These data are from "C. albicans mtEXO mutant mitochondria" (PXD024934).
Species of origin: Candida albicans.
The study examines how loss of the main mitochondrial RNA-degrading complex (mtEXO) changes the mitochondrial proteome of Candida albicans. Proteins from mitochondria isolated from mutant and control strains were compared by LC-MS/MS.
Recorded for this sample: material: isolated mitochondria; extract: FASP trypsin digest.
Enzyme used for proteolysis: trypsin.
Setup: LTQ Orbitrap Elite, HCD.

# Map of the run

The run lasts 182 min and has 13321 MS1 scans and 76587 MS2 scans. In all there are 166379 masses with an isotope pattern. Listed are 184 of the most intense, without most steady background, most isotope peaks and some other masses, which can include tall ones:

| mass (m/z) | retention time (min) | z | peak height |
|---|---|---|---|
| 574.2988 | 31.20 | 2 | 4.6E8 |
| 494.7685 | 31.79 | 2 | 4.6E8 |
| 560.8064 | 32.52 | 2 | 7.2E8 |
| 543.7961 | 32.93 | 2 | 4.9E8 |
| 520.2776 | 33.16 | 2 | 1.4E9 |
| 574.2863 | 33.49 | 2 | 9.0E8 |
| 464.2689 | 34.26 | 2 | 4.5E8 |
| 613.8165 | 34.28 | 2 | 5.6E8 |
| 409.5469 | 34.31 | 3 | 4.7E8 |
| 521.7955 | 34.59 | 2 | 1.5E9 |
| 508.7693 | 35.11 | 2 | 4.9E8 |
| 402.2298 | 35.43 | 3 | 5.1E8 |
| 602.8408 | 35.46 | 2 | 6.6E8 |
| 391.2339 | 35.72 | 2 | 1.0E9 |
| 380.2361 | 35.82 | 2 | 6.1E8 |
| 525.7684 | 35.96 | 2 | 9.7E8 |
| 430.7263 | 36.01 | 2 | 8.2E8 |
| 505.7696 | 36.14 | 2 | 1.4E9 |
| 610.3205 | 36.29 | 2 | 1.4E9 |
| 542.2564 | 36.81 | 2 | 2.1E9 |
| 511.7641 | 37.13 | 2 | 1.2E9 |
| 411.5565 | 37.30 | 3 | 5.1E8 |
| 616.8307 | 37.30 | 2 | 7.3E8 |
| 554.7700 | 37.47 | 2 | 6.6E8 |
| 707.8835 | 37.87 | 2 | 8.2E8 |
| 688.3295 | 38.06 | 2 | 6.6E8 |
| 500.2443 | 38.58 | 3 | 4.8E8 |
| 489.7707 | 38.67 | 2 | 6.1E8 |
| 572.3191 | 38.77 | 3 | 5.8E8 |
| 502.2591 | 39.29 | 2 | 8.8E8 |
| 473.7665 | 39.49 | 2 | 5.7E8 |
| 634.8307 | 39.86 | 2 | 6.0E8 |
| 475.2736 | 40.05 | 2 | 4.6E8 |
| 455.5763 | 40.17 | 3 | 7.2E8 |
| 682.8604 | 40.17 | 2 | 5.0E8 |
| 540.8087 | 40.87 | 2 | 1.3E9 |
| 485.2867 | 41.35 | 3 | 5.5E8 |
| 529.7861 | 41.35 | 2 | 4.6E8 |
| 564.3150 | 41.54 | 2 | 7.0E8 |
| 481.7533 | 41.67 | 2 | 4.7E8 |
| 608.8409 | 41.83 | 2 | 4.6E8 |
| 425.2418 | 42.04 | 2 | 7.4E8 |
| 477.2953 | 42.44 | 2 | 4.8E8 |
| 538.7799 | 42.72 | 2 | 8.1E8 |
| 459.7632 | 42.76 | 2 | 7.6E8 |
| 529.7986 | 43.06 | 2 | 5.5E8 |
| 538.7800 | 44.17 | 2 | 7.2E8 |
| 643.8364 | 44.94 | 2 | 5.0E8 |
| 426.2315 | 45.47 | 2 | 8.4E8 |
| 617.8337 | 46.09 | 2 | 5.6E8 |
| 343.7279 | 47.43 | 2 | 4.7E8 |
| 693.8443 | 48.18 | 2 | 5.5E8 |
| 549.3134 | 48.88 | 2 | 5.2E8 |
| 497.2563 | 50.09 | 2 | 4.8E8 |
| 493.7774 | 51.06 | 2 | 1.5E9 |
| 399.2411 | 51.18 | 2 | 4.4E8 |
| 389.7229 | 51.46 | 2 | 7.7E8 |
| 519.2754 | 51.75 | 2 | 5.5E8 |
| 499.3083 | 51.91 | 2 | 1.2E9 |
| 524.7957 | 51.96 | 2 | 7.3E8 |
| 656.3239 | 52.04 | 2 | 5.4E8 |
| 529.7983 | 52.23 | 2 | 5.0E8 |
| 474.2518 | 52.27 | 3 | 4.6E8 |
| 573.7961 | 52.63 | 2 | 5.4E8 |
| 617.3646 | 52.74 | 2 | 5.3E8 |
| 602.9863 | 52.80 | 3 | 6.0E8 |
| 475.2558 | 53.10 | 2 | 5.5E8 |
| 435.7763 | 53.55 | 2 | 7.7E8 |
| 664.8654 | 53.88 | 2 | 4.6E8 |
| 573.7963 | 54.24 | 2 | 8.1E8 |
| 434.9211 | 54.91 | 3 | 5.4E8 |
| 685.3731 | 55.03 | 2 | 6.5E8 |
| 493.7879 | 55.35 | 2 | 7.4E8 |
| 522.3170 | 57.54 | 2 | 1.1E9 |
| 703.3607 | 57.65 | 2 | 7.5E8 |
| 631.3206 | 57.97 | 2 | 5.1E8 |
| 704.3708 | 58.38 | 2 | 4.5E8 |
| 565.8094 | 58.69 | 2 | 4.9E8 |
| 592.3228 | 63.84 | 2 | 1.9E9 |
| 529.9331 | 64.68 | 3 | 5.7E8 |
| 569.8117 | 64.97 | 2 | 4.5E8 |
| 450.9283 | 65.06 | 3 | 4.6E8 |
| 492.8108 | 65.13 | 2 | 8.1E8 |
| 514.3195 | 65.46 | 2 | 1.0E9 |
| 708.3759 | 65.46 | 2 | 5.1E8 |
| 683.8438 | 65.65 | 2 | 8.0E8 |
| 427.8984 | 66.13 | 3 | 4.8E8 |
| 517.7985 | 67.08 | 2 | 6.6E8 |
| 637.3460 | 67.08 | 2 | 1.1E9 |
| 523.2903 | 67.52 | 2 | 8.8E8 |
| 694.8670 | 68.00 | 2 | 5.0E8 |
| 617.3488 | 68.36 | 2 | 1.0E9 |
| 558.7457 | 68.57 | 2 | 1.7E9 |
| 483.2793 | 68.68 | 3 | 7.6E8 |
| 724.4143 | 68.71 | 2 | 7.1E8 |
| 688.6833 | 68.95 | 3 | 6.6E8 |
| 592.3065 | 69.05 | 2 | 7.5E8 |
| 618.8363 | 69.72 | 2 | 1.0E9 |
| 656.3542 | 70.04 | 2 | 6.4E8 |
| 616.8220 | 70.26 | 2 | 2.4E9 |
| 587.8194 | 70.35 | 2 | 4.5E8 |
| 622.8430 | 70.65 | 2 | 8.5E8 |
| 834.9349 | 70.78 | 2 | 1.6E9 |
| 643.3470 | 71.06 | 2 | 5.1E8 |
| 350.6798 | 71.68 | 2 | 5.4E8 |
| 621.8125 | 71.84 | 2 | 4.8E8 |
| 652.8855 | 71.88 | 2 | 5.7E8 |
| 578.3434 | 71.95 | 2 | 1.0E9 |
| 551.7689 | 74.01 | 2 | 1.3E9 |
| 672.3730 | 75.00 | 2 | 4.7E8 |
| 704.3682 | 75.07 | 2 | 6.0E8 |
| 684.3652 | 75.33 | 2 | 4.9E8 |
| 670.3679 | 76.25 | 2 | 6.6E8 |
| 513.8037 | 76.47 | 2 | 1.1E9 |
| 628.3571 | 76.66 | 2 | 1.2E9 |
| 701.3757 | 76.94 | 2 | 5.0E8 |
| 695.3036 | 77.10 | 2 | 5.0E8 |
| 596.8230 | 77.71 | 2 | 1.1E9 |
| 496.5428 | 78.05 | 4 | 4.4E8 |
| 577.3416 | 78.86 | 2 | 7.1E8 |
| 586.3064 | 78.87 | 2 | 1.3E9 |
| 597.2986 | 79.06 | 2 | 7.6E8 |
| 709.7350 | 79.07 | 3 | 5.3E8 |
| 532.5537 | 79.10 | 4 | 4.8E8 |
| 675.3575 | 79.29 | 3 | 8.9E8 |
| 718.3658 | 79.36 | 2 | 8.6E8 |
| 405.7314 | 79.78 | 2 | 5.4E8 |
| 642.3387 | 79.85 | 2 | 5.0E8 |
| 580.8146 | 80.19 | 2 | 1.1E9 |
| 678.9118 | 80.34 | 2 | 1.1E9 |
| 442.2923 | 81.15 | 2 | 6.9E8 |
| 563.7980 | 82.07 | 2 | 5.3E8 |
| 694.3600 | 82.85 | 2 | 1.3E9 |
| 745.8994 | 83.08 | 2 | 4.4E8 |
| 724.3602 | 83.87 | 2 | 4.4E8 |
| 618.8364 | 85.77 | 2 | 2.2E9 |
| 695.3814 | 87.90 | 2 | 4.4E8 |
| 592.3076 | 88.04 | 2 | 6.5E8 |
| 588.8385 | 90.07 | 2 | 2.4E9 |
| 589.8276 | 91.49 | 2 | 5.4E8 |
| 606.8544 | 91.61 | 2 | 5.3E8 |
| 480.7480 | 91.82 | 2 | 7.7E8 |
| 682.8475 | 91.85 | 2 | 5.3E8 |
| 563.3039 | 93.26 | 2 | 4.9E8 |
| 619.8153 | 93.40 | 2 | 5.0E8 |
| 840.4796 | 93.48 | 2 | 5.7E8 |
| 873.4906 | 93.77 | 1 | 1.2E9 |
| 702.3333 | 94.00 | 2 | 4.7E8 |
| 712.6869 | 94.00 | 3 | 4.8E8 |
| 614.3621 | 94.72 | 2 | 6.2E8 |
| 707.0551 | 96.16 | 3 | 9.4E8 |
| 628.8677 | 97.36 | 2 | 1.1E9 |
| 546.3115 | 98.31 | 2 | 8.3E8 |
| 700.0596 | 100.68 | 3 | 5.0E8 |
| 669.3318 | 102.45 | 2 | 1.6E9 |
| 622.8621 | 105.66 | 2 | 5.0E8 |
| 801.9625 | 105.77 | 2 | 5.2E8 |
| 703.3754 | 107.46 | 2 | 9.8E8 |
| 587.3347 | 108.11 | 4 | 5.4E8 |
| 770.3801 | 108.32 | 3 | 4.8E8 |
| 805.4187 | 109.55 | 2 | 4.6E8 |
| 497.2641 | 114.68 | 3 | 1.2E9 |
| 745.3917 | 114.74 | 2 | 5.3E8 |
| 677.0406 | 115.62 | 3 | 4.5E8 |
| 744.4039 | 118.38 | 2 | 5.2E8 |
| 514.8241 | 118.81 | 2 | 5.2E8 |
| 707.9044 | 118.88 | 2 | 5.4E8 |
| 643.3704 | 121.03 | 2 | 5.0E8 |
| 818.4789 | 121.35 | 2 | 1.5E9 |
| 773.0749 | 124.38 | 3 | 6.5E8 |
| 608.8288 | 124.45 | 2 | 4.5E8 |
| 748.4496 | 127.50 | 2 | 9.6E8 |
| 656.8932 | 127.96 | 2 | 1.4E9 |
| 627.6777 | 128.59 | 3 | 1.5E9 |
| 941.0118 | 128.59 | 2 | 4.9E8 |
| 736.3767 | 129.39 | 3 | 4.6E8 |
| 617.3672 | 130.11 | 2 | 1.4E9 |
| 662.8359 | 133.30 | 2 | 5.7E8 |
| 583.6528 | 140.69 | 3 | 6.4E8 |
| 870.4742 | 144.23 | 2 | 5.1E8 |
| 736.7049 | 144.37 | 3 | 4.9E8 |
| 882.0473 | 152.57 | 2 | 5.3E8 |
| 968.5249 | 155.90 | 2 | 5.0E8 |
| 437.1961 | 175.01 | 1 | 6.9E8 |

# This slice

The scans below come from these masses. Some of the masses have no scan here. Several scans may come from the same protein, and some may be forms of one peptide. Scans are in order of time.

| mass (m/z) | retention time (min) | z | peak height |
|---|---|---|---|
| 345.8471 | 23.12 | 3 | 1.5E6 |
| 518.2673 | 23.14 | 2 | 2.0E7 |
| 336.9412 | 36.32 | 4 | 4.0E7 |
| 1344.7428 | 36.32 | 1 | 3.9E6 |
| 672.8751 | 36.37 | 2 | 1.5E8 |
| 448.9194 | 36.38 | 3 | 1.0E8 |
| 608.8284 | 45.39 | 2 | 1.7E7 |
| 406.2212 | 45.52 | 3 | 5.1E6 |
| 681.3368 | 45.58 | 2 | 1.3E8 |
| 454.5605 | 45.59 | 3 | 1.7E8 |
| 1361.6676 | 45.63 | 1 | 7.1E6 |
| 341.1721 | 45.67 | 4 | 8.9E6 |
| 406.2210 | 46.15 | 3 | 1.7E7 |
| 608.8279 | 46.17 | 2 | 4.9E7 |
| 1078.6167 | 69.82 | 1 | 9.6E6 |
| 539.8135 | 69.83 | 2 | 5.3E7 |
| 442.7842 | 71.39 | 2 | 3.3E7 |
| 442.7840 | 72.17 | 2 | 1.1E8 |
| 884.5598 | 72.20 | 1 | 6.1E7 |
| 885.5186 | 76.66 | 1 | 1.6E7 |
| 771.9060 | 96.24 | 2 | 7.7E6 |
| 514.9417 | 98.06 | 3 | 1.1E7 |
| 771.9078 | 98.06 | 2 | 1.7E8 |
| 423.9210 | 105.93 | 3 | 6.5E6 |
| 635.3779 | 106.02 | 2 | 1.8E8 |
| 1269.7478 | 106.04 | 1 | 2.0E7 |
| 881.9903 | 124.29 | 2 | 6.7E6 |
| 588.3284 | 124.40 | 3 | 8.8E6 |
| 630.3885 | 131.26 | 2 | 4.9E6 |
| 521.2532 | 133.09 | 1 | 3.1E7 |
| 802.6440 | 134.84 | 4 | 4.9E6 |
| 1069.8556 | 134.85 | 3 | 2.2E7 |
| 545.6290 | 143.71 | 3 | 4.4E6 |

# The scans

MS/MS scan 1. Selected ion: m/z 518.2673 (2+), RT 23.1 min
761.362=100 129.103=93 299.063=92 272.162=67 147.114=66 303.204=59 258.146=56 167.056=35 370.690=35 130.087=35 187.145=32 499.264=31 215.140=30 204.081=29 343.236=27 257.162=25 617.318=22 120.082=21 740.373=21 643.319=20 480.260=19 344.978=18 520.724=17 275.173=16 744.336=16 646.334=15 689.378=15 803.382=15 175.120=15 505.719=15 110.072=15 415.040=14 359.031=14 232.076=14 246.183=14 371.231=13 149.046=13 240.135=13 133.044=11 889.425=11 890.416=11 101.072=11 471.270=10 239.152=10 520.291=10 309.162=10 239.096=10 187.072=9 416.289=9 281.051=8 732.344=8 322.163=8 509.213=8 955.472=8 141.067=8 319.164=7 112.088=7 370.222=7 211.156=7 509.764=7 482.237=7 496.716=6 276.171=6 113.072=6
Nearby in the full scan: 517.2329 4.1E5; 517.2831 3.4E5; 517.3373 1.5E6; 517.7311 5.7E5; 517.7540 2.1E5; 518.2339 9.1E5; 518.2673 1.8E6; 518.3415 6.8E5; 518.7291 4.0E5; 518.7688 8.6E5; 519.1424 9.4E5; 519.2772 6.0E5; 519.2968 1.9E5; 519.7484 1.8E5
Peak identities:
y(1) +K 147.114
y(2) +Q 275.173
b(3) +RVN 370.222
b(4) +E 499.264
b(5) +F 646.334
b(6) +D 761.362
b(7) +Q 889.425
y(1)-H2O 129.103
y(1)-NH3 130.087
y(2)-H2O 257.162
y(2)-NH3 258.146
b(2)-NH3 239.152
b(4)-NH3 482.237
b(6)-NH3 744.336
a(4) 471.270
imm(Q) 101.072
imm(R-NH3) 112.088
imm(F) 120.082
Peptide matches:
* RVNEFDQK (prob. 99%)

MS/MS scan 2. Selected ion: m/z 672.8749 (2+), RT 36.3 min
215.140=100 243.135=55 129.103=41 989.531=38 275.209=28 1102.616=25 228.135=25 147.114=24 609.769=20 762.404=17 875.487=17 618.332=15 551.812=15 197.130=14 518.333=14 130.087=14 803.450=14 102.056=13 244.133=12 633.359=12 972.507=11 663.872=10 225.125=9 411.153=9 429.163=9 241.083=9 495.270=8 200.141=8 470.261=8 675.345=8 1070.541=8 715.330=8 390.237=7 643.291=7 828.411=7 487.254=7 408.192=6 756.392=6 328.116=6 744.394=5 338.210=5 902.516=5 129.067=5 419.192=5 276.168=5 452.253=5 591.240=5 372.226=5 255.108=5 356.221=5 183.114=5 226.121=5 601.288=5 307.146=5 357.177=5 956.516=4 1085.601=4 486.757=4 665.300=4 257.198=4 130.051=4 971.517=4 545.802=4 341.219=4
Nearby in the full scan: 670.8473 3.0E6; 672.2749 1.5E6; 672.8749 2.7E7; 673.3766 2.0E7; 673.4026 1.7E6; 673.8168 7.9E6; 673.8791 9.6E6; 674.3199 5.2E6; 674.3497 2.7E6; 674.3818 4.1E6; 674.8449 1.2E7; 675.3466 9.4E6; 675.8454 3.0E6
Peak identities:
y(1) +K 147.114
y(2) +K 275.209
y(3) +D 390.237
y(4) +K 518.333
y(5) +D 633.359
y(6) +E 762.404
y(7) +L 875.487
y(8) +N 989.531
y(8)++ 495.270
y(9) +I 1102.616
y(9)++ 551.812
b(2) +EI 243.135
b(3) +I 356.221
b(4) +N 470.261
b(9) 1070.541
y(1)-H2O 129.103
y(1)-NH3 130.087
y(2)-H2O 257.198
y(3)-H2O 372.226
y(6)-H2O 744.394
y(8)-H2O 971.517
y(8)-NH3 972.507
y(8)-NH3++ 486.757
b(2)-H2O 225.125
b(3)-H2O 338.210
b(4)-H2O 452.253
a(1) 102.056
a(2) 215.140
precursor-H2O++ 663.872
int. IN-CO 200.141
int. IN 228.135
int. DK 244.133
int. IIN 341.219
int. NLE 357.177
int. DKDK 487.254
Peptide matches:
* EIINLEDKDKK (prob. 99%)

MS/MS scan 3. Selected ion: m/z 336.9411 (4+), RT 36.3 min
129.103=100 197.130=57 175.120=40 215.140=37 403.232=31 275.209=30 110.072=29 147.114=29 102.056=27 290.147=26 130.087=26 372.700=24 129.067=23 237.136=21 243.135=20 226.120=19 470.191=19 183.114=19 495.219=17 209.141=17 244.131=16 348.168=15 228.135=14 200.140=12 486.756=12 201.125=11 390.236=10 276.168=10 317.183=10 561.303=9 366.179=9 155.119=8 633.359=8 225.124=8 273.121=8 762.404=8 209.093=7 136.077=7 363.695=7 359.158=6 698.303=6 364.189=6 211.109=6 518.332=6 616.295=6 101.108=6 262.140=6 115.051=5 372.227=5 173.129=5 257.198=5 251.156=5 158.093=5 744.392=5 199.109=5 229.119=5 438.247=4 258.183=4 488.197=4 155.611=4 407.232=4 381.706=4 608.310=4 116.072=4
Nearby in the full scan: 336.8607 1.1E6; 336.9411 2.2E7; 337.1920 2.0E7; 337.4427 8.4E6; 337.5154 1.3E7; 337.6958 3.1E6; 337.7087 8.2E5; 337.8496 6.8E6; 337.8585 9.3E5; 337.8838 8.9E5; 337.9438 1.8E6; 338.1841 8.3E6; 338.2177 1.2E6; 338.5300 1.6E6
The same neutral mass as scan 2, in a different charge state and at about the same time. Shared peaks include scan 2's b(2), y(1), y(2), y(3), y(4), y(5) and y(6).
Peak identities:
y(1) +K 147.114
y(2) +K 275.209
y(3) +D 390.236
y(4) +K 518.332
y(5) +D 633.359
y(5)++ 317.183
y(6) +E 762.404
y(6)++ 381.706
y(7)++ +L 438.247
b(2) +EI 243.135
y(1)-H2O 129.103
y(1)-NH3 130.087
y(2)-H2O 257.198
y(2)-NH3 258.183
y(3)-H2O 372.227
y(4)-NH3++ 251.156
y(6)-H2O 744.392
y(6)-H2O++ 372.700
y(8)-NH3++ 486.756
b(2)-H2O 225.124
a(1) 102.056
a(2) 215.140
int. DKD 359.158
imm(K) 101.108
Peptide matches:
* EIINLEDKDKK (prob. 99%)
Another precursor seems to contribute: HVEELIDR, charge 3, m/z 337.52; its peaks: y(1) 175.120, b(2) 237.136, y(2) 290.147, b(3) 366.179, y(3) 403.232, b(4) 495.219, b(5) 608.310

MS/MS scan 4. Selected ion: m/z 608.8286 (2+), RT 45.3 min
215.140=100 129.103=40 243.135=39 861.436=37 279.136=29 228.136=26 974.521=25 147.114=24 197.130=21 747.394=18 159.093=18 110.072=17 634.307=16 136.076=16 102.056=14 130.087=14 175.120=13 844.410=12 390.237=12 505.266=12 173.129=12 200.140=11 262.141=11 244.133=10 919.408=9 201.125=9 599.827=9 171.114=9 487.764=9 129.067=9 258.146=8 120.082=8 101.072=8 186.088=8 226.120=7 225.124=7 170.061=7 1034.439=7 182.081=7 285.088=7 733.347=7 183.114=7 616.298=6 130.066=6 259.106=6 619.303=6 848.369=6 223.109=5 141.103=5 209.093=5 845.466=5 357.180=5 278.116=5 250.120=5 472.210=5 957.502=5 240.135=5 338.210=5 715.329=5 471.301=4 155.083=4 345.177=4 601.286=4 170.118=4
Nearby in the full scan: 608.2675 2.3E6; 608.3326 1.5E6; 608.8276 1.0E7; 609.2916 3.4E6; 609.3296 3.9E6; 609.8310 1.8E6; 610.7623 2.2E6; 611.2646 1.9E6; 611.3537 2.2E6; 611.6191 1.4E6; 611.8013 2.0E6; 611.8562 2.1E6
Compared with scan 2, the neutral mass is about 128.09 Da lighter. Recurring here: scan 2's b(2) and y(1). Shifted by that mass: that scan's y(3) to 262.141 (y(2) here), y(4) to 390.237 (y(3) here), y(5) to 505.266 (y(4) here), y(6) to 634.307 (y(5) here), y(7) to 747.394 (y(6) here).
Peak identities:
y(1) +K 147.114
y(2) +D 262.141
y(3) +K 390.237
y(4) +D 505.266
y(5) +E 634.307
y(6) +L 747.394
y(7) +N 861.436
y(8) +I 974.521
y(8)++ 487.764
b(2) +EI 243.135
y(1)-H2O 129.103
y(1)-NH3 130.087
y(2)-H2O 244.133
y(5)-H2O 616.298
y(7)-NH3 844.410
y(8)-NH3 957.502
b(2)-H2O 225.124
b(3)-H2O 338.210
a(1) 102.056
a(2) 215.140
precursor-H2O++ 599.827
int. IN-CO 200.140
int. IN 228.136
int. NLE 357.180
int. NLED 472.210
Peptide matches:
* EIINLEDKDK (prob. 99%)

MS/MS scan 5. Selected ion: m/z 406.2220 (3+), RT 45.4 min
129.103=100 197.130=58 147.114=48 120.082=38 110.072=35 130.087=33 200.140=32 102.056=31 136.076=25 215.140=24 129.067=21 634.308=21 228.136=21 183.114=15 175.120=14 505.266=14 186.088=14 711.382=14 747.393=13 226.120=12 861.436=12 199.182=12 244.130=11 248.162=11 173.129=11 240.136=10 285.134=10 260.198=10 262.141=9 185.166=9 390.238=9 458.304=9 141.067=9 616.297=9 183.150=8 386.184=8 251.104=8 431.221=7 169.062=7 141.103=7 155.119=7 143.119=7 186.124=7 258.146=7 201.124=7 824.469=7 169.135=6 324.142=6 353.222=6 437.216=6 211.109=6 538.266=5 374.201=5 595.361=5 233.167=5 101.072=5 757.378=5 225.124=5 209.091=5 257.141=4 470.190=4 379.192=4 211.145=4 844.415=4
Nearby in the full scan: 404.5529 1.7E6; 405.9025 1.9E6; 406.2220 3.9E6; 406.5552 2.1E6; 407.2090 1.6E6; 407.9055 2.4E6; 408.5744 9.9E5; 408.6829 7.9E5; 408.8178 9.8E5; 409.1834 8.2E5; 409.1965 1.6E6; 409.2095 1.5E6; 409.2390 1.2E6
Same neutral mass as scan 4, at another charge and at about the same time. The peaks in common include that scan's y(1), y(2), y(3), y(4), y(5), y(6) and y(7).
Peak identities:
y(1) +K 147.114
y(2) +D 262.141
y(3) +K 390.238
y(4) +D 505.266
y(5) +E 634.308
y(6) +L 747.393
y(6)++ 374.201
y(7) +N 861.436
y(7)++ 431.221
y(1)-H2O 129.103
y(1)-NH3 130.087
y(2)-H2O 244.130
y(5)-H2O 616.297
y(7)-NH3 844.415
b(2)-H2O 225.124
a(1) 102.056
a(2) 215.140
Peptide matches:
* EIINLEDKDK (prob. 99%)

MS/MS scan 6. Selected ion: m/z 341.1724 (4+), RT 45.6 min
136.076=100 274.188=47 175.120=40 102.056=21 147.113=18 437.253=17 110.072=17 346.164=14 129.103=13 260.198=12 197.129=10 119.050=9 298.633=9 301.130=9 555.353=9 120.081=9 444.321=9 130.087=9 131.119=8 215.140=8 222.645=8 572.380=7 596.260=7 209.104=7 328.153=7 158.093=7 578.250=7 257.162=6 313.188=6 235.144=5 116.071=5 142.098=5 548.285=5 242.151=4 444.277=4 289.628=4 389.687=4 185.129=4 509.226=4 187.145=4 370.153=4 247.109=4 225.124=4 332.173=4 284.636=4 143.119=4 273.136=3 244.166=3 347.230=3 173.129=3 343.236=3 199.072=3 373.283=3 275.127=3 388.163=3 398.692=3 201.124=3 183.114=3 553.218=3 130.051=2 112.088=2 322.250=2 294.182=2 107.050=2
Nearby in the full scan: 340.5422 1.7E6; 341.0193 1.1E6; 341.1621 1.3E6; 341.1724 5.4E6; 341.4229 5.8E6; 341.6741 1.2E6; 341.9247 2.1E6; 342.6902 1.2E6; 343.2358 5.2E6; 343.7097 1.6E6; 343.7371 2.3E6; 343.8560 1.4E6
Peak identities:
y(1) +R 175.120
y(2) +V 274.188
y(3) +Y 437.253
b(2) +AH 209.104
b(3) +H 346.164
b(4) +Y 509.226
b(5) +S 596.260
b(5)++ 298.633
b(7)++ +LS 398.692
y(1)-NH3 158.093
y(2)-NH3 257.162
y(4)-H2O 548.285
b(3)-H2O 328.153
b(5)-H2O 578.250
b(5)-H2O++ 289.628
b(7)-H2O++ 389.687
int. SL-CO 173.129
int. SL-H2O 183.114
int. SL 201.124
int. HY-CO 273.136
int. HH 275.127
int. HY 301.130
int. HYS-H2O 370.153
int. HYS 388.163
imm(E) 102.056
imm(H) 110.072
imm(R-NH3) 112.088
imm(Y) 136.076
Peptide matches:
* AHHYSLSEYVR (prob. 99%)

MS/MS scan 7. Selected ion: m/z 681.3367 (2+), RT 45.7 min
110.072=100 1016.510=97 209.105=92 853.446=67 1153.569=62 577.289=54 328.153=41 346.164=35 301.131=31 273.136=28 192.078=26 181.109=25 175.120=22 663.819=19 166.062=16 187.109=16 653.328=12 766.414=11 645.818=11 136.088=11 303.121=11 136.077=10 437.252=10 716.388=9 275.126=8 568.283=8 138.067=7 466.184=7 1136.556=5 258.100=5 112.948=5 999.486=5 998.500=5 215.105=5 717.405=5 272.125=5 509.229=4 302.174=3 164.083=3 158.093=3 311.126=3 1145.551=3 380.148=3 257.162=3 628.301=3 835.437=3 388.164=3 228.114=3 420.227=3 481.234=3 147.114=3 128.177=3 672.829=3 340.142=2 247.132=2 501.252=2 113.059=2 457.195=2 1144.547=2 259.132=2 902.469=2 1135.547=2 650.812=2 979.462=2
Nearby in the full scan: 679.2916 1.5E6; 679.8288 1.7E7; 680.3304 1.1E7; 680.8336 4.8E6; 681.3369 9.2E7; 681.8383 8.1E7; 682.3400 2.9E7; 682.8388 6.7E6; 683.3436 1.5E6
Same neutral mass as scan 6, in a different charge state and at about the same time. The peaks in common include scan 6's b(2), b(3), b(4), y(1) and y(3).
Peak identities:
y(1) +R 175.120
y(3) +YV 437.252
y(5) +SE 653.328
y(6) +L 766.414
y(7) +S 853.446
y(8) +Y 1016.510
y(9) +H 1153.569
y(9)++ 577.289
y(10)++ +H 645.818
b(2) +AH 209.105
b(3) +H 346.164
b(4) +Y 509.229
y(1)-NH3 158.093
y(2)-NH3 257.162
y(3)-NH3 420.227
y(7)-H2O 835.437
y(8)-H2O 998.500
y(8)-NH3 999.486
y(9)-H2O++ 568.283
b(3)-H2O 328.153
a(2) 181.109
a(4) 481.234
precursor-NH3++ 672.829
int. HH-CO 247.132
int. HY-CO 273.136
int. HH 275.126
int. HY 301.131
int. SEY 380.148
int. HYS 388.164
int. HYSL 501.252
imm(H) 110.072
imm(Y) 136.077
Peptide matches:
* AHHYSLSEYVR (prob. 99%)

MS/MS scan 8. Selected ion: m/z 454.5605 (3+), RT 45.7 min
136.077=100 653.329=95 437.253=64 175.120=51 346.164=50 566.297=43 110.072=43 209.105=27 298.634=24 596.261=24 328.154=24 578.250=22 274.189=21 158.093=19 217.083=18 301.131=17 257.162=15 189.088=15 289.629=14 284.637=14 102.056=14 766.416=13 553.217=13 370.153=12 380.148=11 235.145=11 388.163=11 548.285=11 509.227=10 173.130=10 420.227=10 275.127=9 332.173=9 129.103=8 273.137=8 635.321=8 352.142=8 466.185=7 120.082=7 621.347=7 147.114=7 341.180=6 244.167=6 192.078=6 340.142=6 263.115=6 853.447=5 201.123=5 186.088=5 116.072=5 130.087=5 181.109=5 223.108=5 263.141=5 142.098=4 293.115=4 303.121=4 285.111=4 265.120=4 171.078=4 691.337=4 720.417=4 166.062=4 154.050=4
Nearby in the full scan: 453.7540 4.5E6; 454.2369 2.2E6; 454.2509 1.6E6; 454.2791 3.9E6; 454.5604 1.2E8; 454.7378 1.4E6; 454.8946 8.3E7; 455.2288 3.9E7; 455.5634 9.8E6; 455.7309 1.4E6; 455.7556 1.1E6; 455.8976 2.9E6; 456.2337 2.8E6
Same neutral mass as scan 6, at another charge and at about the same time. The peaks in common include that scan's b(2), b(3), b(4), b(5), b(5)++, y(1), y(2) and y(3).
Peak identities:
y(1) +R 175.120
y(2) +V 274.189
y(3) +Y 437.253
y(4) +E 566.297
y(5) +S 653.329
y(6) +L 766.416
y(7) +S 853.447
b(2) +AH 209.105
b(3) +H 346.164
b(4) +Y 509.227
b(5) +S 596.261
b(5)++ 298.634
y(1)-NH3 158.093
y(2)-NH3 257.162
y(3)-NH3 420.227
y(4)-H2O 548.285
y(5)-H2O 635.321
b(3)-H2O 328.154
b(5)-H2O 578.250
b(5)-H2O++ 289.629
b(6)-H2O 691.337
a(2) 181.109
int. SL-CO 173.130
int. SE-CO 189.088
int. SL 201.123
int. SE 217.083
int. YV-CO 235.145
int. YV 263.141
int. EY-CO 265.120
int. HY-CO 273.137
int. HH 275.127
int. EY 293.115
int. HY 301.131
int. HYS-H2O 370.153
int. SEY 380.148
int. HYS 388.163
imm(E) 102.056
imm(H) 110.072
imm(Y) 136.077
Peptide matches:
* AHHYSLSEYVR (prob. 99%)

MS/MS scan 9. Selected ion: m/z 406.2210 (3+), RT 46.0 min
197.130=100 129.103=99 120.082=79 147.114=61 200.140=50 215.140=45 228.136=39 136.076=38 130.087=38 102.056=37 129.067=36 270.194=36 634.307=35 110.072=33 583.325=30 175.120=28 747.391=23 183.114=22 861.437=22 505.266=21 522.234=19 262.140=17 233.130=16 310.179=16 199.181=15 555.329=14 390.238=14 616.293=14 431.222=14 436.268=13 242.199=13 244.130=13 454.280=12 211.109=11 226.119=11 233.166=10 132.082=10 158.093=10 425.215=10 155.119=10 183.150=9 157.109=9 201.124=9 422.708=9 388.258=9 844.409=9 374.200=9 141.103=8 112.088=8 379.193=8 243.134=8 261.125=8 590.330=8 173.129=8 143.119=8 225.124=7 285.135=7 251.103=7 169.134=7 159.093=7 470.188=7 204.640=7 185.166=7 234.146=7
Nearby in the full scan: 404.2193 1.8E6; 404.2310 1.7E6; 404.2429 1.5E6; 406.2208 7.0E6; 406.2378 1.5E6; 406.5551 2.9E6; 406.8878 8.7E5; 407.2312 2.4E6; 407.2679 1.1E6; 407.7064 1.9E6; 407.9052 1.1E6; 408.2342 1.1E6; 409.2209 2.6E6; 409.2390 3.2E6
Same neutral mass as scan 4, in a different charge state. Recurring here: that scan's b(2), y(1), y(2), y(3), y(4), y(5), y(6) and y(7).
Peak identities:
y(1) +K 147.114
y(2) +D 262.140
y(3) +K 390.238
y(4) +D 505.266
y(5) +E 634.307
y(6) +L 747.391
y(6)++ 374.200
y(7) +N 861.437
y(7)++ 431.222
b(2) +EI 243.134
y(1)-H2O 129.103
y(1)-NH3 130.087
y(2)-H2O 244.130
y(5)-H2O 616.293
y(7)-NH3 844.409
y(7)-NH3++ 422.708
b(2)-H2O 225.124
a(1) 102.056
a(2) 215.140
Peptide matches:
* EIINLEDKDK (prob. 99%)

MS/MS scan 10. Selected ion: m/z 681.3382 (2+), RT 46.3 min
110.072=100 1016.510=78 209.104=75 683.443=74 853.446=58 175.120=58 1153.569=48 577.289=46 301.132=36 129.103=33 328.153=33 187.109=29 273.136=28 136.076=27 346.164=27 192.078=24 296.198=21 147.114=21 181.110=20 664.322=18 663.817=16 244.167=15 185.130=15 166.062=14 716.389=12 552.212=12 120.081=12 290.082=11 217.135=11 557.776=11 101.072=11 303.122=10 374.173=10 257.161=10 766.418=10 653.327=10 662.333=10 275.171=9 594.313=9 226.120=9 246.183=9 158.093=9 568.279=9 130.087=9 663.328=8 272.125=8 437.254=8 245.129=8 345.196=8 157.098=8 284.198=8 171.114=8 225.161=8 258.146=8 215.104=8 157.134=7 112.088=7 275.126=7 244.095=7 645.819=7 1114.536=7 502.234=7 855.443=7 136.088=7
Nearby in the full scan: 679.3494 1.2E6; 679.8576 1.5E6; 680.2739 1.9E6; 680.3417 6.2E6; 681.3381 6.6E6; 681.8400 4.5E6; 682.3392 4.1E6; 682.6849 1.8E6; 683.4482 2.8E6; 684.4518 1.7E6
Same neutral mass as scan 6, at another charge. Shared peaks include scan 6's b(2), b(3), y(1) and y(3).
Peak identities:
y(1) +R 175.120
y(3) +YV 437.254
y(5) +SE 653.327
y(6) +L 766.418
y(7) +S 853.446
y(8) +Y 1016.510
y(9) +H 1153.569
y(9)++ 577.289
y(10)++ +H 645.819
b(2) +AH 209.104
b(3) +H 346.164
y(1)-NH3 158.093
y(2)-NH3 257.161
y(9)-H2O++ 568.279
b(3)-H2O 328.153
a(2) 181.110
int. HY-CO 273.136
int. HH 275.126
int. HY 301.132
imm(H) 110.072
imm(R-NH3) 112.088
imm(Y) 136.076
Peptide matches:
* AHHYSLSEYVR (prob. 99%)

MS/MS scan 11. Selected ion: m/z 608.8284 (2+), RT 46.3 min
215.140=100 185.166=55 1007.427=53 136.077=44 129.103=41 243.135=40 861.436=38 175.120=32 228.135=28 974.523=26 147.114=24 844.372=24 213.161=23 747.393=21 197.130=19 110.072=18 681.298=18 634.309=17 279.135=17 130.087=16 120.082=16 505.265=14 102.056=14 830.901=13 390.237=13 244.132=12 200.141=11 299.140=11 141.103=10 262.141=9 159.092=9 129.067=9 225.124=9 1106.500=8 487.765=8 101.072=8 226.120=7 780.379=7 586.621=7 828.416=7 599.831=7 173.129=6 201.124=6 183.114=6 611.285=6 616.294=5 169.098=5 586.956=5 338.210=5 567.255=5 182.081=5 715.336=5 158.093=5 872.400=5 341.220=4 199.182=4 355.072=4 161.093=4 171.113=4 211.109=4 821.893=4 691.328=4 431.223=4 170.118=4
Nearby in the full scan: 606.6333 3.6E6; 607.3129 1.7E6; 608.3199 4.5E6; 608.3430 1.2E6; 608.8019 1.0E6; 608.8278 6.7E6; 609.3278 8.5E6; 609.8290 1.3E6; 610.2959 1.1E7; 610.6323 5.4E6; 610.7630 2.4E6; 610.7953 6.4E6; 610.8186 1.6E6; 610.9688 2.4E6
The same precursor as scan 4. Shared peaks include that scan's y(2), y(3), y(4), y(5), y(6), y(7), y(8) and y(8)++.
Peak identities:
y(1) +K 147.114
y(2) +D 262.141
y(3) +K 390.237
y(4) +D 505.265
y(5) +E 634.309
y(6) +L 747.393
y(7) +N 861.436
y(7)++ 431.223
y(8) +I 974.523
y(8)++ 487.765
b(2) +EI 243.135
y(1)-H2O 129.103
y(1)-NH3 130.087
y(2)-H2O 244.132
y(5)-H2O 616.294
b(2)-H2O 225.124
b(3)-H2O 338.210
a(1) 102.056
a(2) 215.140
int. IIN 341.220
Peptide matches:
* EIINLEDKDK (prob. 99%)

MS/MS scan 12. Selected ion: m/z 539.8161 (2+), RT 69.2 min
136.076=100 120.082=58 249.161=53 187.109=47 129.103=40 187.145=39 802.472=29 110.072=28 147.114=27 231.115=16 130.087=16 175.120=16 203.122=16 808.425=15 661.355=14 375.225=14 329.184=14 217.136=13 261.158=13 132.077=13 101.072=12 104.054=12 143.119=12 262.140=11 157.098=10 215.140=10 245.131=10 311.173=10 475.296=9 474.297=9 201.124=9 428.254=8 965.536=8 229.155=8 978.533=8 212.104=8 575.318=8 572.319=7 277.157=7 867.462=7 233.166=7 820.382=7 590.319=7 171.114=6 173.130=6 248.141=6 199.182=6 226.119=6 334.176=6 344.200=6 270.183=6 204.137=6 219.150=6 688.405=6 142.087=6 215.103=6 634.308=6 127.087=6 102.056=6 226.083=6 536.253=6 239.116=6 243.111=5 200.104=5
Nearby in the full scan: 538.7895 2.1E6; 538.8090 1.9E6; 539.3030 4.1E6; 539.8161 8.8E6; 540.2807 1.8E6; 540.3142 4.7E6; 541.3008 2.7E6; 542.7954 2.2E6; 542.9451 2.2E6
Peak identities:
y(1) +K 147.114
y(2) +D 262.140
y(3) +L 375.225
y(4) +V 474.297
y(8) 802.472
y(9) +Y 965.536
b(2) +LY 277.157
b(3) +G 334.176
y(1)-H2O 129.103
y(1)-NH3 130.087
a(2) 249.161
int. GATV 329.184
imm(Y) 136.076
Peptide matches:
* LYGATVVLDK (prob. 99%)
Another precursor seems to contribute: VGLFADGTAVK, charge 2, m/z 539.30; its peaks: b(2) 157.098, b(3) 270.183, y(6) 590.319, y(7) 661.355, y(8) 808.425, y(10) 978.533

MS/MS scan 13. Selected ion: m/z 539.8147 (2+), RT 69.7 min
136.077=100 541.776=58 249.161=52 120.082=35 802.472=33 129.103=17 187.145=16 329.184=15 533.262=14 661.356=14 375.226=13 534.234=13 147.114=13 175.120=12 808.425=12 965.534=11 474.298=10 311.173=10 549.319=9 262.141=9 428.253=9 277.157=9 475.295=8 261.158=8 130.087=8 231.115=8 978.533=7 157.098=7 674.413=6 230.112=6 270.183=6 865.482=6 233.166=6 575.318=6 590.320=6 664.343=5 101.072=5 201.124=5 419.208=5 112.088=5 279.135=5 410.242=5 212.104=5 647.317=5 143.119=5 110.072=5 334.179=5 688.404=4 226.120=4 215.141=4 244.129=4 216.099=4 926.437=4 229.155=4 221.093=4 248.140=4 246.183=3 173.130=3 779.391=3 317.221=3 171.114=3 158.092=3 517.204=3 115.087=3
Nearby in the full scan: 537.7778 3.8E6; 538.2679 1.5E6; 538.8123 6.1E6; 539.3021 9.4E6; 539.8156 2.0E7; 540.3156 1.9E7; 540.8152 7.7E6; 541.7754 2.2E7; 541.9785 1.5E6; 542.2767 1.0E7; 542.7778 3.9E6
Same precursor as scan 12. Recurring here: scan 12's b(2), b(3), y(1), y(2), y(3), y(4), y(8) and y(9).
Peak identities:
y(1) +K 147.114
y(2) +D 262.141
y(3) +L 375.226
y(4) +V 474.298
y(6) +TV 674.413
y(8) +GA 802.472
y(9) +Y 965.534
b(2) +LY 277.157
b(3) +G 334.179
y(1)-H2O 129.103
y(1)-NH3 130.087
y(2)-H2O 244.129
a(2) 249.161
int. GATV 329.184
imm(Y) 136.077
Peptide matches:
* LYGATVVLDK (prob. 99%)
Another precursor seems to contribute: VGLFADGTAVK, charge 2, m/z 539.30; its peaks: b(2) 157.098, y(2) 246.183, b(3) 270.183, y(3) 317.221, y(6) 590.320, y(7) 661.356, y(8) 808.425, y(10) 978.533

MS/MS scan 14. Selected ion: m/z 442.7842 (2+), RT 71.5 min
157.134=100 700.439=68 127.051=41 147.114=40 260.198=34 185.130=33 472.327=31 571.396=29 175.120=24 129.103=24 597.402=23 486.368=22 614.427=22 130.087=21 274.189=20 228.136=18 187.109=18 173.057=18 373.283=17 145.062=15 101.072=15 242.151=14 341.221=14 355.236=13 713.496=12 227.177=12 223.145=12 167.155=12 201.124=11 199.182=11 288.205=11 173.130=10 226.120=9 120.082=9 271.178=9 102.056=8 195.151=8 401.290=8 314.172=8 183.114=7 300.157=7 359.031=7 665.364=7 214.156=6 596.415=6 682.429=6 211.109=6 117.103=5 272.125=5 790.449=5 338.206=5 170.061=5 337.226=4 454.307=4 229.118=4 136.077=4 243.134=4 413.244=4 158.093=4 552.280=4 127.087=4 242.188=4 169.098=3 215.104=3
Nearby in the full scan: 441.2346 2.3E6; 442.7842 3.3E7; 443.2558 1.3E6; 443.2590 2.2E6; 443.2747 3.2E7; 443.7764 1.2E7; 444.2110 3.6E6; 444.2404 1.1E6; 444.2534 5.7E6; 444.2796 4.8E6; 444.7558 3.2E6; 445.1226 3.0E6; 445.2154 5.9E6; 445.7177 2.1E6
Peak identities:
y(1) +R 175.120
y(2) +I 288.205
y(3) +I 401.290
y(4) +A 472.327
y(5) +V 571.396
y(6) +E 700.439
b(2) +AI 185.130
b(3) +E 314.172
b(4) +V 413.244
y(1)-NH3 158.093
y(2)-NH3 271.178
y(6)-H2O 682.429
a(2) 157.134
int. EVA 300.157
imm(E) 102.056
Peptide matches:
* AIEVAIIR (prob. 99%)
Another precursor seems to contribute: GDVQLILK, charge 2, m/z 443.28; its peaks: y(1) 147.114, b(2) 173.057, y(2) 260.198, b(3) 272.125, y(3) 373.283, y(4) 486.368, y(5) 614.427, y(6) 713.496

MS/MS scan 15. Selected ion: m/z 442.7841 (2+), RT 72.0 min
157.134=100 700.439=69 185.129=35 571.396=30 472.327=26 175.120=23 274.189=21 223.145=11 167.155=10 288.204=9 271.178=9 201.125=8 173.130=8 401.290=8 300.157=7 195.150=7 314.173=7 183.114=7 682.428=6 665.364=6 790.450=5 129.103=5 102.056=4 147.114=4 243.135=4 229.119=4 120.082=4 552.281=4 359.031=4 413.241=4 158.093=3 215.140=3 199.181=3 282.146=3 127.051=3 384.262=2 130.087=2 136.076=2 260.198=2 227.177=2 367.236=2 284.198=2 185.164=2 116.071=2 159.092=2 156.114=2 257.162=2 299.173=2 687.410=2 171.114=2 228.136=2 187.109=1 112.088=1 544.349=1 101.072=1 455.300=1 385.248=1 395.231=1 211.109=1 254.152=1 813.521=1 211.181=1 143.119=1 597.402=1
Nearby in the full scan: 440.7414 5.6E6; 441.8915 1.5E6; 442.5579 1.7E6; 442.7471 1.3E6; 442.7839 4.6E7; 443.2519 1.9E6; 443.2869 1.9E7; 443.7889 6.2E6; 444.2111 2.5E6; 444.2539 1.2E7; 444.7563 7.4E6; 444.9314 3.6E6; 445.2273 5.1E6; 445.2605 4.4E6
Same precursor as scan 14. The peaks in common include scan 14's b(3), b(4), y(1), y(2), y(3), y(4), y(5) and y(6).
Peak identities:
y(1) +R 175.120
y(2) +I 288.204
y(3) +I 401.290
y(4) +A 472.327
y(5) +V 571.396
y(6) +E 700.439
y(7) +I 813.521
b(2) +AI 185.129
b(3) +E 314.173
b(4) +V 413.241
y(1)-NH3 158.093
y(2)-NH3 271.178
y(3)-NH3 384.262
y(4)-NH3 455.300
y(6)-H2O 682.428
b(4)-H2O 395.231
a(2) 157.134
a(4) 385.248
int. VA-CO 143.119
int. VA 171.114
int. II-CO 199.181
int. EV-CO 201.125
int. EV-H2O 211.109
int. IE-CO 215.140
int. II 227.177
int. EV 229.119
int. IE 243.135
int. EVA-H2O 282.146
int. VAI 284.198
int. EVA 300.157
imm(E) 102.056
imm(R-NH3) 112.088
Peptide matches:
* AIEVAIIR (prob. 99%)

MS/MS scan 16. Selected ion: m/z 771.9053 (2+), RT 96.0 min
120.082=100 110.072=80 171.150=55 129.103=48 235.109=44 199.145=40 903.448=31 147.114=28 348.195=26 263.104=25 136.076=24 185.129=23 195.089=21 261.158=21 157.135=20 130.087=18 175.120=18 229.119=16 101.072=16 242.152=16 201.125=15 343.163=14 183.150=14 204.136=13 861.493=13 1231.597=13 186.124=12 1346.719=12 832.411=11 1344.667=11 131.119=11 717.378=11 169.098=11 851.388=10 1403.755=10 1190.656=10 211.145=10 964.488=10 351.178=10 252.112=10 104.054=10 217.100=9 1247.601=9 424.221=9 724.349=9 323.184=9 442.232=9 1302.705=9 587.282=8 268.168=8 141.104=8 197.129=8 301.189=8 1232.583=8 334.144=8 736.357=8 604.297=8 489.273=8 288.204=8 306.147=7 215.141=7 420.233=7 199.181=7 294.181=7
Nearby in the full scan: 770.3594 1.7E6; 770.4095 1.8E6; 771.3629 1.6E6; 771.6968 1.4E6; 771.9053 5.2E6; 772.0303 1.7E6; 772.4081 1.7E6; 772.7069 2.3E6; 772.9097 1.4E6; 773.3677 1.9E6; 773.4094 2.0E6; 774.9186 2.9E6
Peak identities:
y(1) +K 147.114
y(2) +N 261.158
y(4) +DI 489.273
y(5) +D 604.297
y(6) +L 717.378
y(7) +D 832.411
y(8) +A 903.448
y(11) +DNV 1231.597
y(12) +L 1344.667
b(2) +VV 199.145
y(1)-H2O 129.103
y(1)-NH3 130.087
a(2) 171.150
int. LDN 343.163
int. VLDN 442.232
Peptide matches:
* VVLDNVADLDDINK (prob. 99%)

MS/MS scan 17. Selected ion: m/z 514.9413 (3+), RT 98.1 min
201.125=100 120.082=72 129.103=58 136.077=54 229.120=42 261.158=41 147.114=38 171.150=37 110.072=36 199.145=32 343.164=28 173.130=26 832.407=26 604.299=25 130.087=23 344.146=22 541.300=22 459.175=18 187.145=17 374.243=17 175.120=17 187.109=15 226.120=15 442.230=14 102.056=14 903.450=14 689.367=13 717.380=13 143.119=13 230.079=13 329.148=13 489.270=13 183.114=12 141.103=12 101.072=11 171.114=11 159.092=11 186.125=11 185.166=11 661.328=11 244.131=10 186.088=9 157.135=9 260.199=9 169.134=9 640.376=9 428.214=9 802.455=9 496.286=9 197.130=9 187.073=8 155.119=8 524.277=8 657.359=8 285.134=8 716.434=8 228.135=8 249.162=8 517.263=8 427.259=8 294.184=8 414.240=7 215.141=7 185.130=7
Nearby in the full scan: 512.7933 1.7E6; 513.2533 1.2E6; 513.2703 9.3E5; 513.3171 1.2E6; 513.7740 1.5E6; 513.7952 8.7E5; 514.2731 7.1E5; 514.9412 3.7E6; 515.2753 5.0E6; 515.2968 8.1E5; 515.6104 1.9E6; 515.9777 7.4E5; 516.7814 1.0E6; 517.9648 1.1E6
The same neutral mass as scan 16, in a different charge state, but 2 min later. Shared peaks include scan 16's b(2), y(1), y(2), y(4), y(5), y(6), y(7) and y(8).
Peak identities:
y(1) +K 147.114
y(2) +N 261.158
y(3) +I 374.243
y(4) +D 489.270
y(5) +D 604.299
y(6) +L 717.380
y(7) +D 832.407
y(8) +A 903.450
b(2) +VV 199.145
b(4) +LD 427.259
b(5) +N 541.300
b(6) +V 640.376
y(1)-H2O 129.103
y(1)-NH3 130.087
y(2)-NH3 244.131
b(5)-NH3 524.277
a(2) 171.150
int. DNV 329.148
int. LDN 343.164
int. DLD 344.146
int. VLDN 442.230
int. DLDD 459.175
Peptide matches:
* VVLDNVADLDDINK (prob. 99%)

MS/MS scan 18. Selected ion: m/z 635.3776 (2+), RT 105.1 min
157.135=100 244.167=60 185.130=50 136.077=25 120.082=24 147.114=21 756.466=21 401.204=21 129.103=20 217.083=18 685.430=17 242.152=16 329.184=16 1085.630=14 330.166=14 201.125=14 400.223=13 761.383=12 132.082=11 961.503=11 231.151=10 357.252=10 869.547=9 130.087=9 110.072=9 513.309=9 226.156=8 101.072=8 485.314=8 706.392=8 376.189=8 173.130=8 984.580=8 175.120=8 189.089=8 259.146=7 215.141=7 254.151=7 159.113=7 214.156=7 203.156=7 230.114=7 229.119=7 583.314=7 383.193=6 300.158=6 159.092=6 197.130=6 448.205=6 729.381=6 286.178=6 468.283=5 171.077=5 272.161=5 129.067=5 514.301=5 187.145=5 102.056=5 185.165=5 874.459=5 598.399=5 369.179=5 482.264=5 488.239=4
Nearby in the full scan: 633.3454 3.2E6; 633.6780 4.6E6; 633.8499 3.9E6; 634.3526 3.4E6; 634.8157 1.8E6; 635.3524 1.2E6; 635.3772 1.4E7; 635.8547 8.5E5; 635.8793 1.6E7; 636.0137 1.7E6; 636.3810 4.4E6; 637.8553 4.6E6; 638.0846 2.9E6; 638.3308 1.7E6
Peak identities:
y(1) +K 147.114
y(2) +P 244.167
y(3) +I 357.252
y(4) +Q 485.314
y(5) +I 598.399
y(6) +S 685.430
y(7) +A 756.466
y(8) +L 869.547
y(9) +D 984.580
y(10) +T 1085.630
b(2) +AI 185.130
b(3) +T 286.178
b(4) +D 401.204
y(1)-H2O 129.103
y(1)-NH3 130.087
y(2)-H2O 226.156
y(4)-NH3 468.283
b(4)-H2O 383.193
a(2) 157.135
int. SI-CO 173.130
int. IT-CO 187.145
int. TD-CO 189.089
int. IT-H2O 197.130
int. SI 201.125
int. IQ-CO 214.156
int. IT 215.141
int. TD 217.083
int. DL 229.119
int. IQ 242.152
int. LAS-H2O 254.151
int. LAS 272.161
int. DLA 300.158
int. SIQ 329.184
int. ITD 330.166
int. ASIQ 400.223
imm(Q) 101.072
Peptide matches:
* AITDLASIQIPK (prob. 99%)

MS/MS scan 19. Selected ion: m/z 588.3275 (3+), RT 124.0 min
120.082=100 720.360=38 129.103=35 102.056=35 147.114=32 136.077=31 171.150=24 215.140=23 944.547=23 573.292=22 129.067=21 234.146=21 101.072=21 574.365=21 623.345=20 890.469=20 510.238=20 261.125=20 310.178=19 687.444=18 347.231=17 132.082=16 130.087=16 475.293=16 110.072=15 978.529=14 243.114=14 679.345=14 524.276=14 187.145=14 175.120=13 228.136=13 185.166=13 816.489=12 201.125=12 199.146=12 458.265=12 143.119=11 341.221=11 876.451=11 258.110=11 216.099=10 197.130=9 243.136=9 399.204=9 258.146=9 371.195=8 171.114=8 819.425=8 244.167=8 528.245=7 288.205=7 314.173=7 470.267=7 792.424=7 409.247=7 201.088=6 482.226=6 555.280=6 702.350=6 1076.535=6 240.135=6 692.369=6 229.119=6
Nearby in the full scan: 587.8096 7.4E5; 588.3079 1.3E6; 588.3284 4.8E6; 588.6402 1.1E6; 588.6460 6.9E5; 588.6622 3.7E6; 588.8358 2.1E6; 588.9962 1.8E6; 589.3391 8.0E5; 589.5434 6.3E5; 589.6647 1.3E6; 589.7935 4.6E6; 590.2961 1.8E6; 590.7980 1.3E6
Peak identities:
y(1) +K 147.114
y(2) +S 234.146
y(3) +L 347.231
y(4) +Q 475.293
y(5) +V 574.365
y(6) +L 687.444
y(7) +E 816.489
y(9) +GA 944.547
b(2) +KE 258.146
b(4) +SL 458.265
b(5) +D 573.292
b(6) +F 720.360
b(7) +V 819.425
b(8) +G 876.451
b(10) +AE 1076.535
y(1)-H2O 129.103
y(1)-NH3 130.087
b(2)-H2O 240.135
b(5)-H2O 555.280
b(6)-H2O 702.350
a(6) 692.369
int. VGA 228.136
int. GAE 258.110
int. AEL 314.173
int. LVQ 341.221
int. GAEL 371.195
int. ELVQ 470.267
imm(Q) 101.072
imm(E) 102.056
imm(F) 120.082
Peptide matches:
* KESLDFVGAELVQLSK (prob. 99%)

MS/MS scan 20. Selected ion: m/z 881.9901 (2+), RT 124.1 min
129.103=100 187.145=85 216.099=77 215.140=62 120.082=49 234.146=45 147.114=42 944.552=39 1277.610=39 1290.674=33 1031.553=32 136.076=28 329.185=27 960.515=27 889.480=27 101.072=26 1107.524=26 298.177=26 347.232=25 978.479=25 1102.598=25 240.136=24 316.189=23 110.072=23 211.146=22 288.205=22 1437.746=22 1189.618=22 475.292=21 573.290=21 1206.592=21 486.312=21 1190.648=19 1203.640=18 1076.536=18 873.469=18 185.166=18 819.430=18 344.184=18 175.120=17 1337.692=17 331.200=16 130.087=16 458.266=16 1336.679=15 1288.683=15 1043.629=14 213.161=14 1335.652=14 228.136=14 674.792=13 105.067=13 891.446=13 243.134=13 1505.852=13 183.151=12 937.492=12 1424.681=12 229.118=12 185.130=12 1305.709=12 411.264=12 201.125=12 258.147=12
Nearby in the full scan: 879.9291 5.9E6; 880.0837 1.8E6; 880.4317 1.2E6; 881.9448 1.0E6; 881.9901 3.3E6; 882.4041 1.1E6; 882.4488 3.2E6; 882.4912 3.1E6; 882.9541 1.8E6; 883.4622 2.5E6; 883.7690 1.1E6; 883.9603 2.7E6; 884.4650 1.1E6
The same neutral mass as scan 19, at another charge and at about the same time. The peaks in common include that scan's b(5), b(7), b(10), y(1), y(2), y(3), y(4) and y(9).
Peak identities:
y(1) +K 147.114
y(2) +S 234.146
y(3) +L 347.232
y(4) +Q 475.292
y(9) 944.552
y(10) +V 1043.629
y(12) +DF 1305.709
b(2) +KE 258.147
b(4) +SL 458.266
b(5) +D 573.290
b(7) +FV 819.430
b(10) +GAE 1076.536
b(11) +L 1189.618
b(12) +V 1288.683
y(1)-H2O 129.103
y(1)-NH3 130.087
b(2)-H2O 240.136
precursor-NH3++ 873.469
int. VGA 228.136
int. QLS 329.185
imm(Q) 101.072
imm(F) 120.082
Peptide matches:
* KESLDFVGAELVQLSK (prob. 99%)

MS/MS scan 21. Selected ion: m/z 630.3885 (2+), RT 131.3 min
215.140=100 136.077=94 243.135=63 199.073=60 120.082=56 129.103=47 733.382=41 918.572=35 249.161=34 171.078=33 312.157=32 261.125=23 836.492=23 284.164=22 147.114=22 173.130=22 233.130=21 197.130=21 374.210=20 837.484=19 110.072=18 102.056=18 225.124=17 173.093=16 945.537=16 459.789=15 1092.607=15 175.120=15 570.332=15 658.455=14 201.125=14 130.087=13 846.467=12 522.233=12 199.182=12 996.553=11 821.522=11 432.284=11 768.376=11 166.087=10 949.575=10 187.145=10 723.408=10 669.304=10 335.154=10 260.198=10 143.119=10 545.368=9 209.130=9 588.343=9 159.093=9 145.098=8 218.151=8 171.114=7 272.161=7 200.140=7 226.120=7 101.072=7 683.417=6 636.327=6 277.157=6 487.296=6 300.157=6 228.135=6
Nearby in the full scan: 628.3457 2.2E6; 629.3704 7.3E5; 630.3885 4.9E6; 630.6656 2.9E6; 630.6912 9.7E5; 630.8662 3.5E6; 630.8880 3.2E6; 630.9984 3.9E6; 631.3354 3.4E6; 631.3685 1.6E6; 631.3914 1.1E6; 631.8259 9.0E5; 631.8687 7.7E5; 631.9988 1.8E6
Peak identities:
y(1) +K 147.114
y(2) +A 218.151
y(4) +TI 432.284
y(5) +L 545.368
y(6) +L 658.455
y(7) +Y 821.522
y(8) +P 918.572
y(8)++ 459.789
b(2) +EL 243.135
y(1)-H2O 129.103
y(1)-NH3 130.087
y(2)-H2O 200.140
y(2)-NH3 201.125
b(2)-H2O 225.124
a(1) 102.056
a(2) 215.140
int. PYL 374.210
int. PYLL 487.296
int. PYLLT 588.343
imm(Y) 136.077
Peptide matches:
* ELVPYLLTIAK (prob. 99%)

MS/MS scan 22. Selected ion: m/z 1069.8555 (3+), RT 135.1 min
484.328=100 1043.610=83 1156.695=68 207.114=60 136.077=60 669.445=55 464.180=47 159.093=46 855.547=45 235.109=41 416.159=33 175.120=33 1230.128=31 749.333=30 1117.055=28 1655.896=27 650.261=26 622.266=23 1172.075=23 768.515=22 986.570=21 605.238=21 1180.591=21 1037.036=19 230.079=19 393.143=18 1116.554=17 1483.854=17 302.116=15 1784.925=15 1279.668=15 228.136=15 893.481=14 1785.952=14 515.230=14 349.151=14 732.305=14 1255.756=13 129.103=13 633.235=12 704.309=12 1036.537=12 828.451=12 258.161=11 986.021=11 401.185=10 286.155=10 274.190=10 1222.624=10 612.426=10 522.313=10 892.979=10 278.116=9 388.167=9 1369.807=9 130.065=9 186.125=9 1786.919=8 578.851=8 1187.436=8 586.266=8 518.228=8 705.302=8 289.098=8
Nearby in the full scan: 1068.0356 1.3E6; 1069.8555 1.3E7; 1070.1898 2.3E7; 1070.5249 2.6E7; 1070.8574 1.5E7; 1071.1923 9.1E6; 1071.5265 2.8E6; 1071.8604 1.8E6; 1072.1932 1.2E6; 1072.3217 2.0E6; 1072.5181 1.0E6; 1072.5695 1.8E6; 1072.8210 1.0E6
Peak identities:
y(1) +R 175.120
y(2) +V 274.190
y(4) +PI 484.328
y(5) +K 612.426
y(6) +G 669.445
y(7) +V 768.515
y(8) +S 855.547
y(10) +GM 1043.610
y(10)++ 522.313
y(11) +L 1156.695
y(11)++ 578.851
y(12) +V 1255.756
y(13) +N 1369.807
y(14) +N 1483.854
y(16) +GD 1655.896
y(16)++ 828.451
y(17) +E 1784.925
y(17)++ 892.979
y(18)++ +W 986.021
y(19)++ +T 1036.537
y(20)++ +C[Carbamidomethyl] 1116.554
y(21)++ +Q 1180.591
y(22)++ +V 1230.128
y(23)++ +V 1279.668
b(2) +AY 235.109
b(3) +N 349.151
b(4) +D 464.180
b(5) +W 650.261
b(6) +V 749.333
y(21)-NH3++ 1172.075
b(5)-NH3 633.235
b(6)-NH3 732.305
a(2) 207.114
a(5) 622.266
int. GK 186.125
int. VQ 228.136
int. ND 230.079
int. WV-CO 258.161
int. YN 278.116
int. WV 286.155
int. QC[Carbamidomethyl] 289.098
int. DW 302.116
int. VQC[Carbamidomethyl] 388.167
int. YND 393.143
int. DWV 401.185
int. NDW 416.159
int. NDWV 515.230
imm(Y) 136.077
imm(W) 159.093
y(17)++ isotope 893.481
y(19)++ isotope 1037.036
y(20)++ isotope 1117.055
Peptide matches:
* AYNDWVVQC[Carbamidomethyl]TWEGDNNVLGMSVGKPIVR (prob. 99%)

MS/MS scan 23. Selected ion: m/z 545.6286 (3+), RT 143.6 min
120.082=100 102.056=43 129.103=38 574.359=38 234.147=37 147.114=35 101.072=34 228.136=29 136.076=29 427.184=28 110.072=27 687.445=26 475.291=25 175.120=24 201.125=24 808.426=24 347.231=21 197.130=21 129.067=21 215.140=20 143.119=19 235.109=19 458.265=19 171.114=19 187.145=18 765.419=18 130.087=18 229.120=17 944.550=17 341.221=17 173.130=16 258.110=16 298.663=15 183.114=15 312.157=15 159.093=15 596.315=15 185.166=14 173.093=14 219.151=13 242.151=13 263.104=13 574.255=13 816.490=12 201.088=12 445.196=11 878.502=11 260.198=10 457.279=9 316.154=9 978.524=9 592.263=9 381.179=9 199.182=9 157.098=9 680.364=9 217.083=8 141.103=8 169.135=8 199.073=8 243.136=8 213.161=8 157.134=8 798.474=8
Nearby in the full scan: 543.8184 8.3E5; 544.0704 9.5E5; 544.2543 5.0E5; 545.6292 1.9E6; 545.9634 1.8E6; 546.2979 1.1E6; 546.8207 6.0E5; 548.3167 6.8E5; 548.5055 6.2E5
Relative to scan 19, this peptide measures about 128.10 Da lighter. Recurring here: that scan's y(1), y(2), y(3), y(4), y(5), y(6), y(7) and y(9). Shifted by that mass: scan 19's b(5) to 445.196 (b(4) here), b(6) to 592.263 (b(5) here).
Peak identities:
y(1) +K 147.114
y(2) +S 234.147
y(3) +L 347.231
y(4) +Q 475.291
y(5) +V 574.359
y(6) +L 687.445
y(7) +E 816.490
y(9) +GA 944.550
b(2) +ES 217.083
b(4) +LD 445.196
b(5) +F 592.263
y(1)-H2O 129.103
y(1)-NH3 130.087
y(4)-H2O 457.279
y(4)-NH3 458.265
y(7)-H2O 798.474
b(2)-H2O 199.073
b(3)-H2O 312.157
b(4)-H2O 427.184
b(5)-H2O 574.255
a(1) 102.056
int. GA 129.067
int. VG 157.098
int. AE-CO 173.093
int. SL-CO 173.130
int. SL-H2O 183.114
int. LV-CO 185.166
int. AE 201.088
int. SL 201.125
int. LV 213.161
int. EL-CO 215.140
int. VQ 228.136
int. LD 229.120
int. DF-CO 235.109
int. QL 242.151
int. EL 243.136
int. GAE 258.110
int. DF 263.104
int. SLD 316.154
int. LVQ 341.221
imm(Q) 101.072
imm(F) 120.082
Peptide matches:
* ESLDFVGAELVQLSK (prob. 99%)

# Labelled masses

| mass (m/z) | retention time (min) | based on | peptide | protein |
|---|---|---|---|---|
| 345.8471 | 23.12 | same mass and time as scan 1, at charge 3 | RVNEFDQK | POX1-3 |
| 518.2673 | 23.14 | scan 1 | RVNEFDQK | POX1-3 |
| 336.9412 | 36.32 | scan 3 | EIINLEDKDKK | POX1-3 |
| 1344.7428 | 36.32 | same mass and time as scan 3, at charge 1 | EIINLEDKDKK | POX1-3 |
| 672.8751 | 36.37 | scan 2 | EIINLEDKDKK | POX1-3 |
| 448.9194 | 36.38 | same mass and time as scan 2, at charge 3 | EIINLEDKDKK | POX1-3 |
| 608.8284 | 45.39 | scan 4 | EIINLEDKDK | POX1-3 |
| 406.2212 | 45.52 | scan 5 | EIINLEDKDK | POX1-3 |
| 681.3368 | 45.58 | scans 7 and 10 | AHHYSLSEYVR | POX1-3 |
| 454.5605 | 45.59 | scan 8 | AHHYSLSEYVR | POX1-3 |
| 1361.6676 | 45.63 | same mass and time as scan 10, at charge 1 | AHHYSLSEYVR | POX1-3 |
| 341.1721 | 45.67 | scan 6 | AHHYSLSEYVR | POX1-3 |
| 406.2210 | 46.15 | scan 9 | EIINLEDKDK | POX1-3 |
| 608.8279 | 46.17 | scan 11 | EIINLEDKDK | POX1-3 |
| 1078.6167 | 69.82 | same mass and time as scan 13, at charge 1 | LYGATVVLDK | POX1-3 |
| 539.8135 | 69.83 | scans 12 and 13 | LYGATVVLDK | POX1-3 |
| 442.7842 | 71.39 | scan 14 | AIEVAIIR | POX1-3 |
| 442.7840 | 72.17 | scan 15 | AIEVAIIR | POX1-3 |
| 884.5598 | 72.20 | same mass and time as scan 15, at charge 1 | AIEVAIIR | POX1-3 |
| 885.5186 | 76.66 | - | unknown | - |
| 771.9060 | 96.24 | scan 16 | VVLDNVADLDDINK | POX1-3 |
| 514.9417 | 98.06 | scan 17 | VVLDNVADLDDINK | POX1-3 |
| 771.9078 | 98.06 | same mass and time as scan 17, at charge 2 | VVLDNVADLDDINK | POX1-3 |
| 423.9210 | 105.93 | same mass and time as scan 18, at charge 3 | AITDLASIQIPK | POX1-3 |
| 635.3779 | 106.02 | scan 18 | AITDLASIQIPK | POX1-3 |
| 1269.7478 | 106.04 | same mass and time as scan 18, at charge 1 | AITDLASIQIPK | POX1-3 |
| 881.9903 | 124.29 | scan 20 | KESLDFVGAELVQLSK | POX1-3 |
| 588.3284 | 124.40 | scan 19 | KESLDFVGAELVQLSK | POX1-3 |
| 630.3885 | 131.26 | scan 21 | ELVPYLLTIAK | POX1-3 |
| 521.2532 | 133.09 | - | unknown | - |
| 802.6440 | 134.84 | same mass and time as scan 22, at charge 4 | AYNDWVVQC[Carbamidomethyl]TWEGDNNVLGMSVGKPIVR | POX1-3 |
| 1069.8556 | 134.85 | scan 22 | AYNDWVVQC[Carbamidomethyl]TWEGDNNVLGMSVGKPIVR | POX1-3 |
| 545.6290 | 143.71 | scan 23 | ESLDFVGAELVQLSK | POX1-3 |

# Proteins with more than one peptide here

- Scans 1, 2, 3, 4, 5, 6, 7, 8, 9, 10, 11, 12, 13, 14, 15, 16, 17, 18, 19, 20, 21, 22 and 23: 12 peptides of Acyl-coenzyme A oxidase (POX1-3, Q5AJD9). These scans cover residues 445-483, 505-518, 522-529, 540-555, 558-597 and 612-623 of its 709 residues.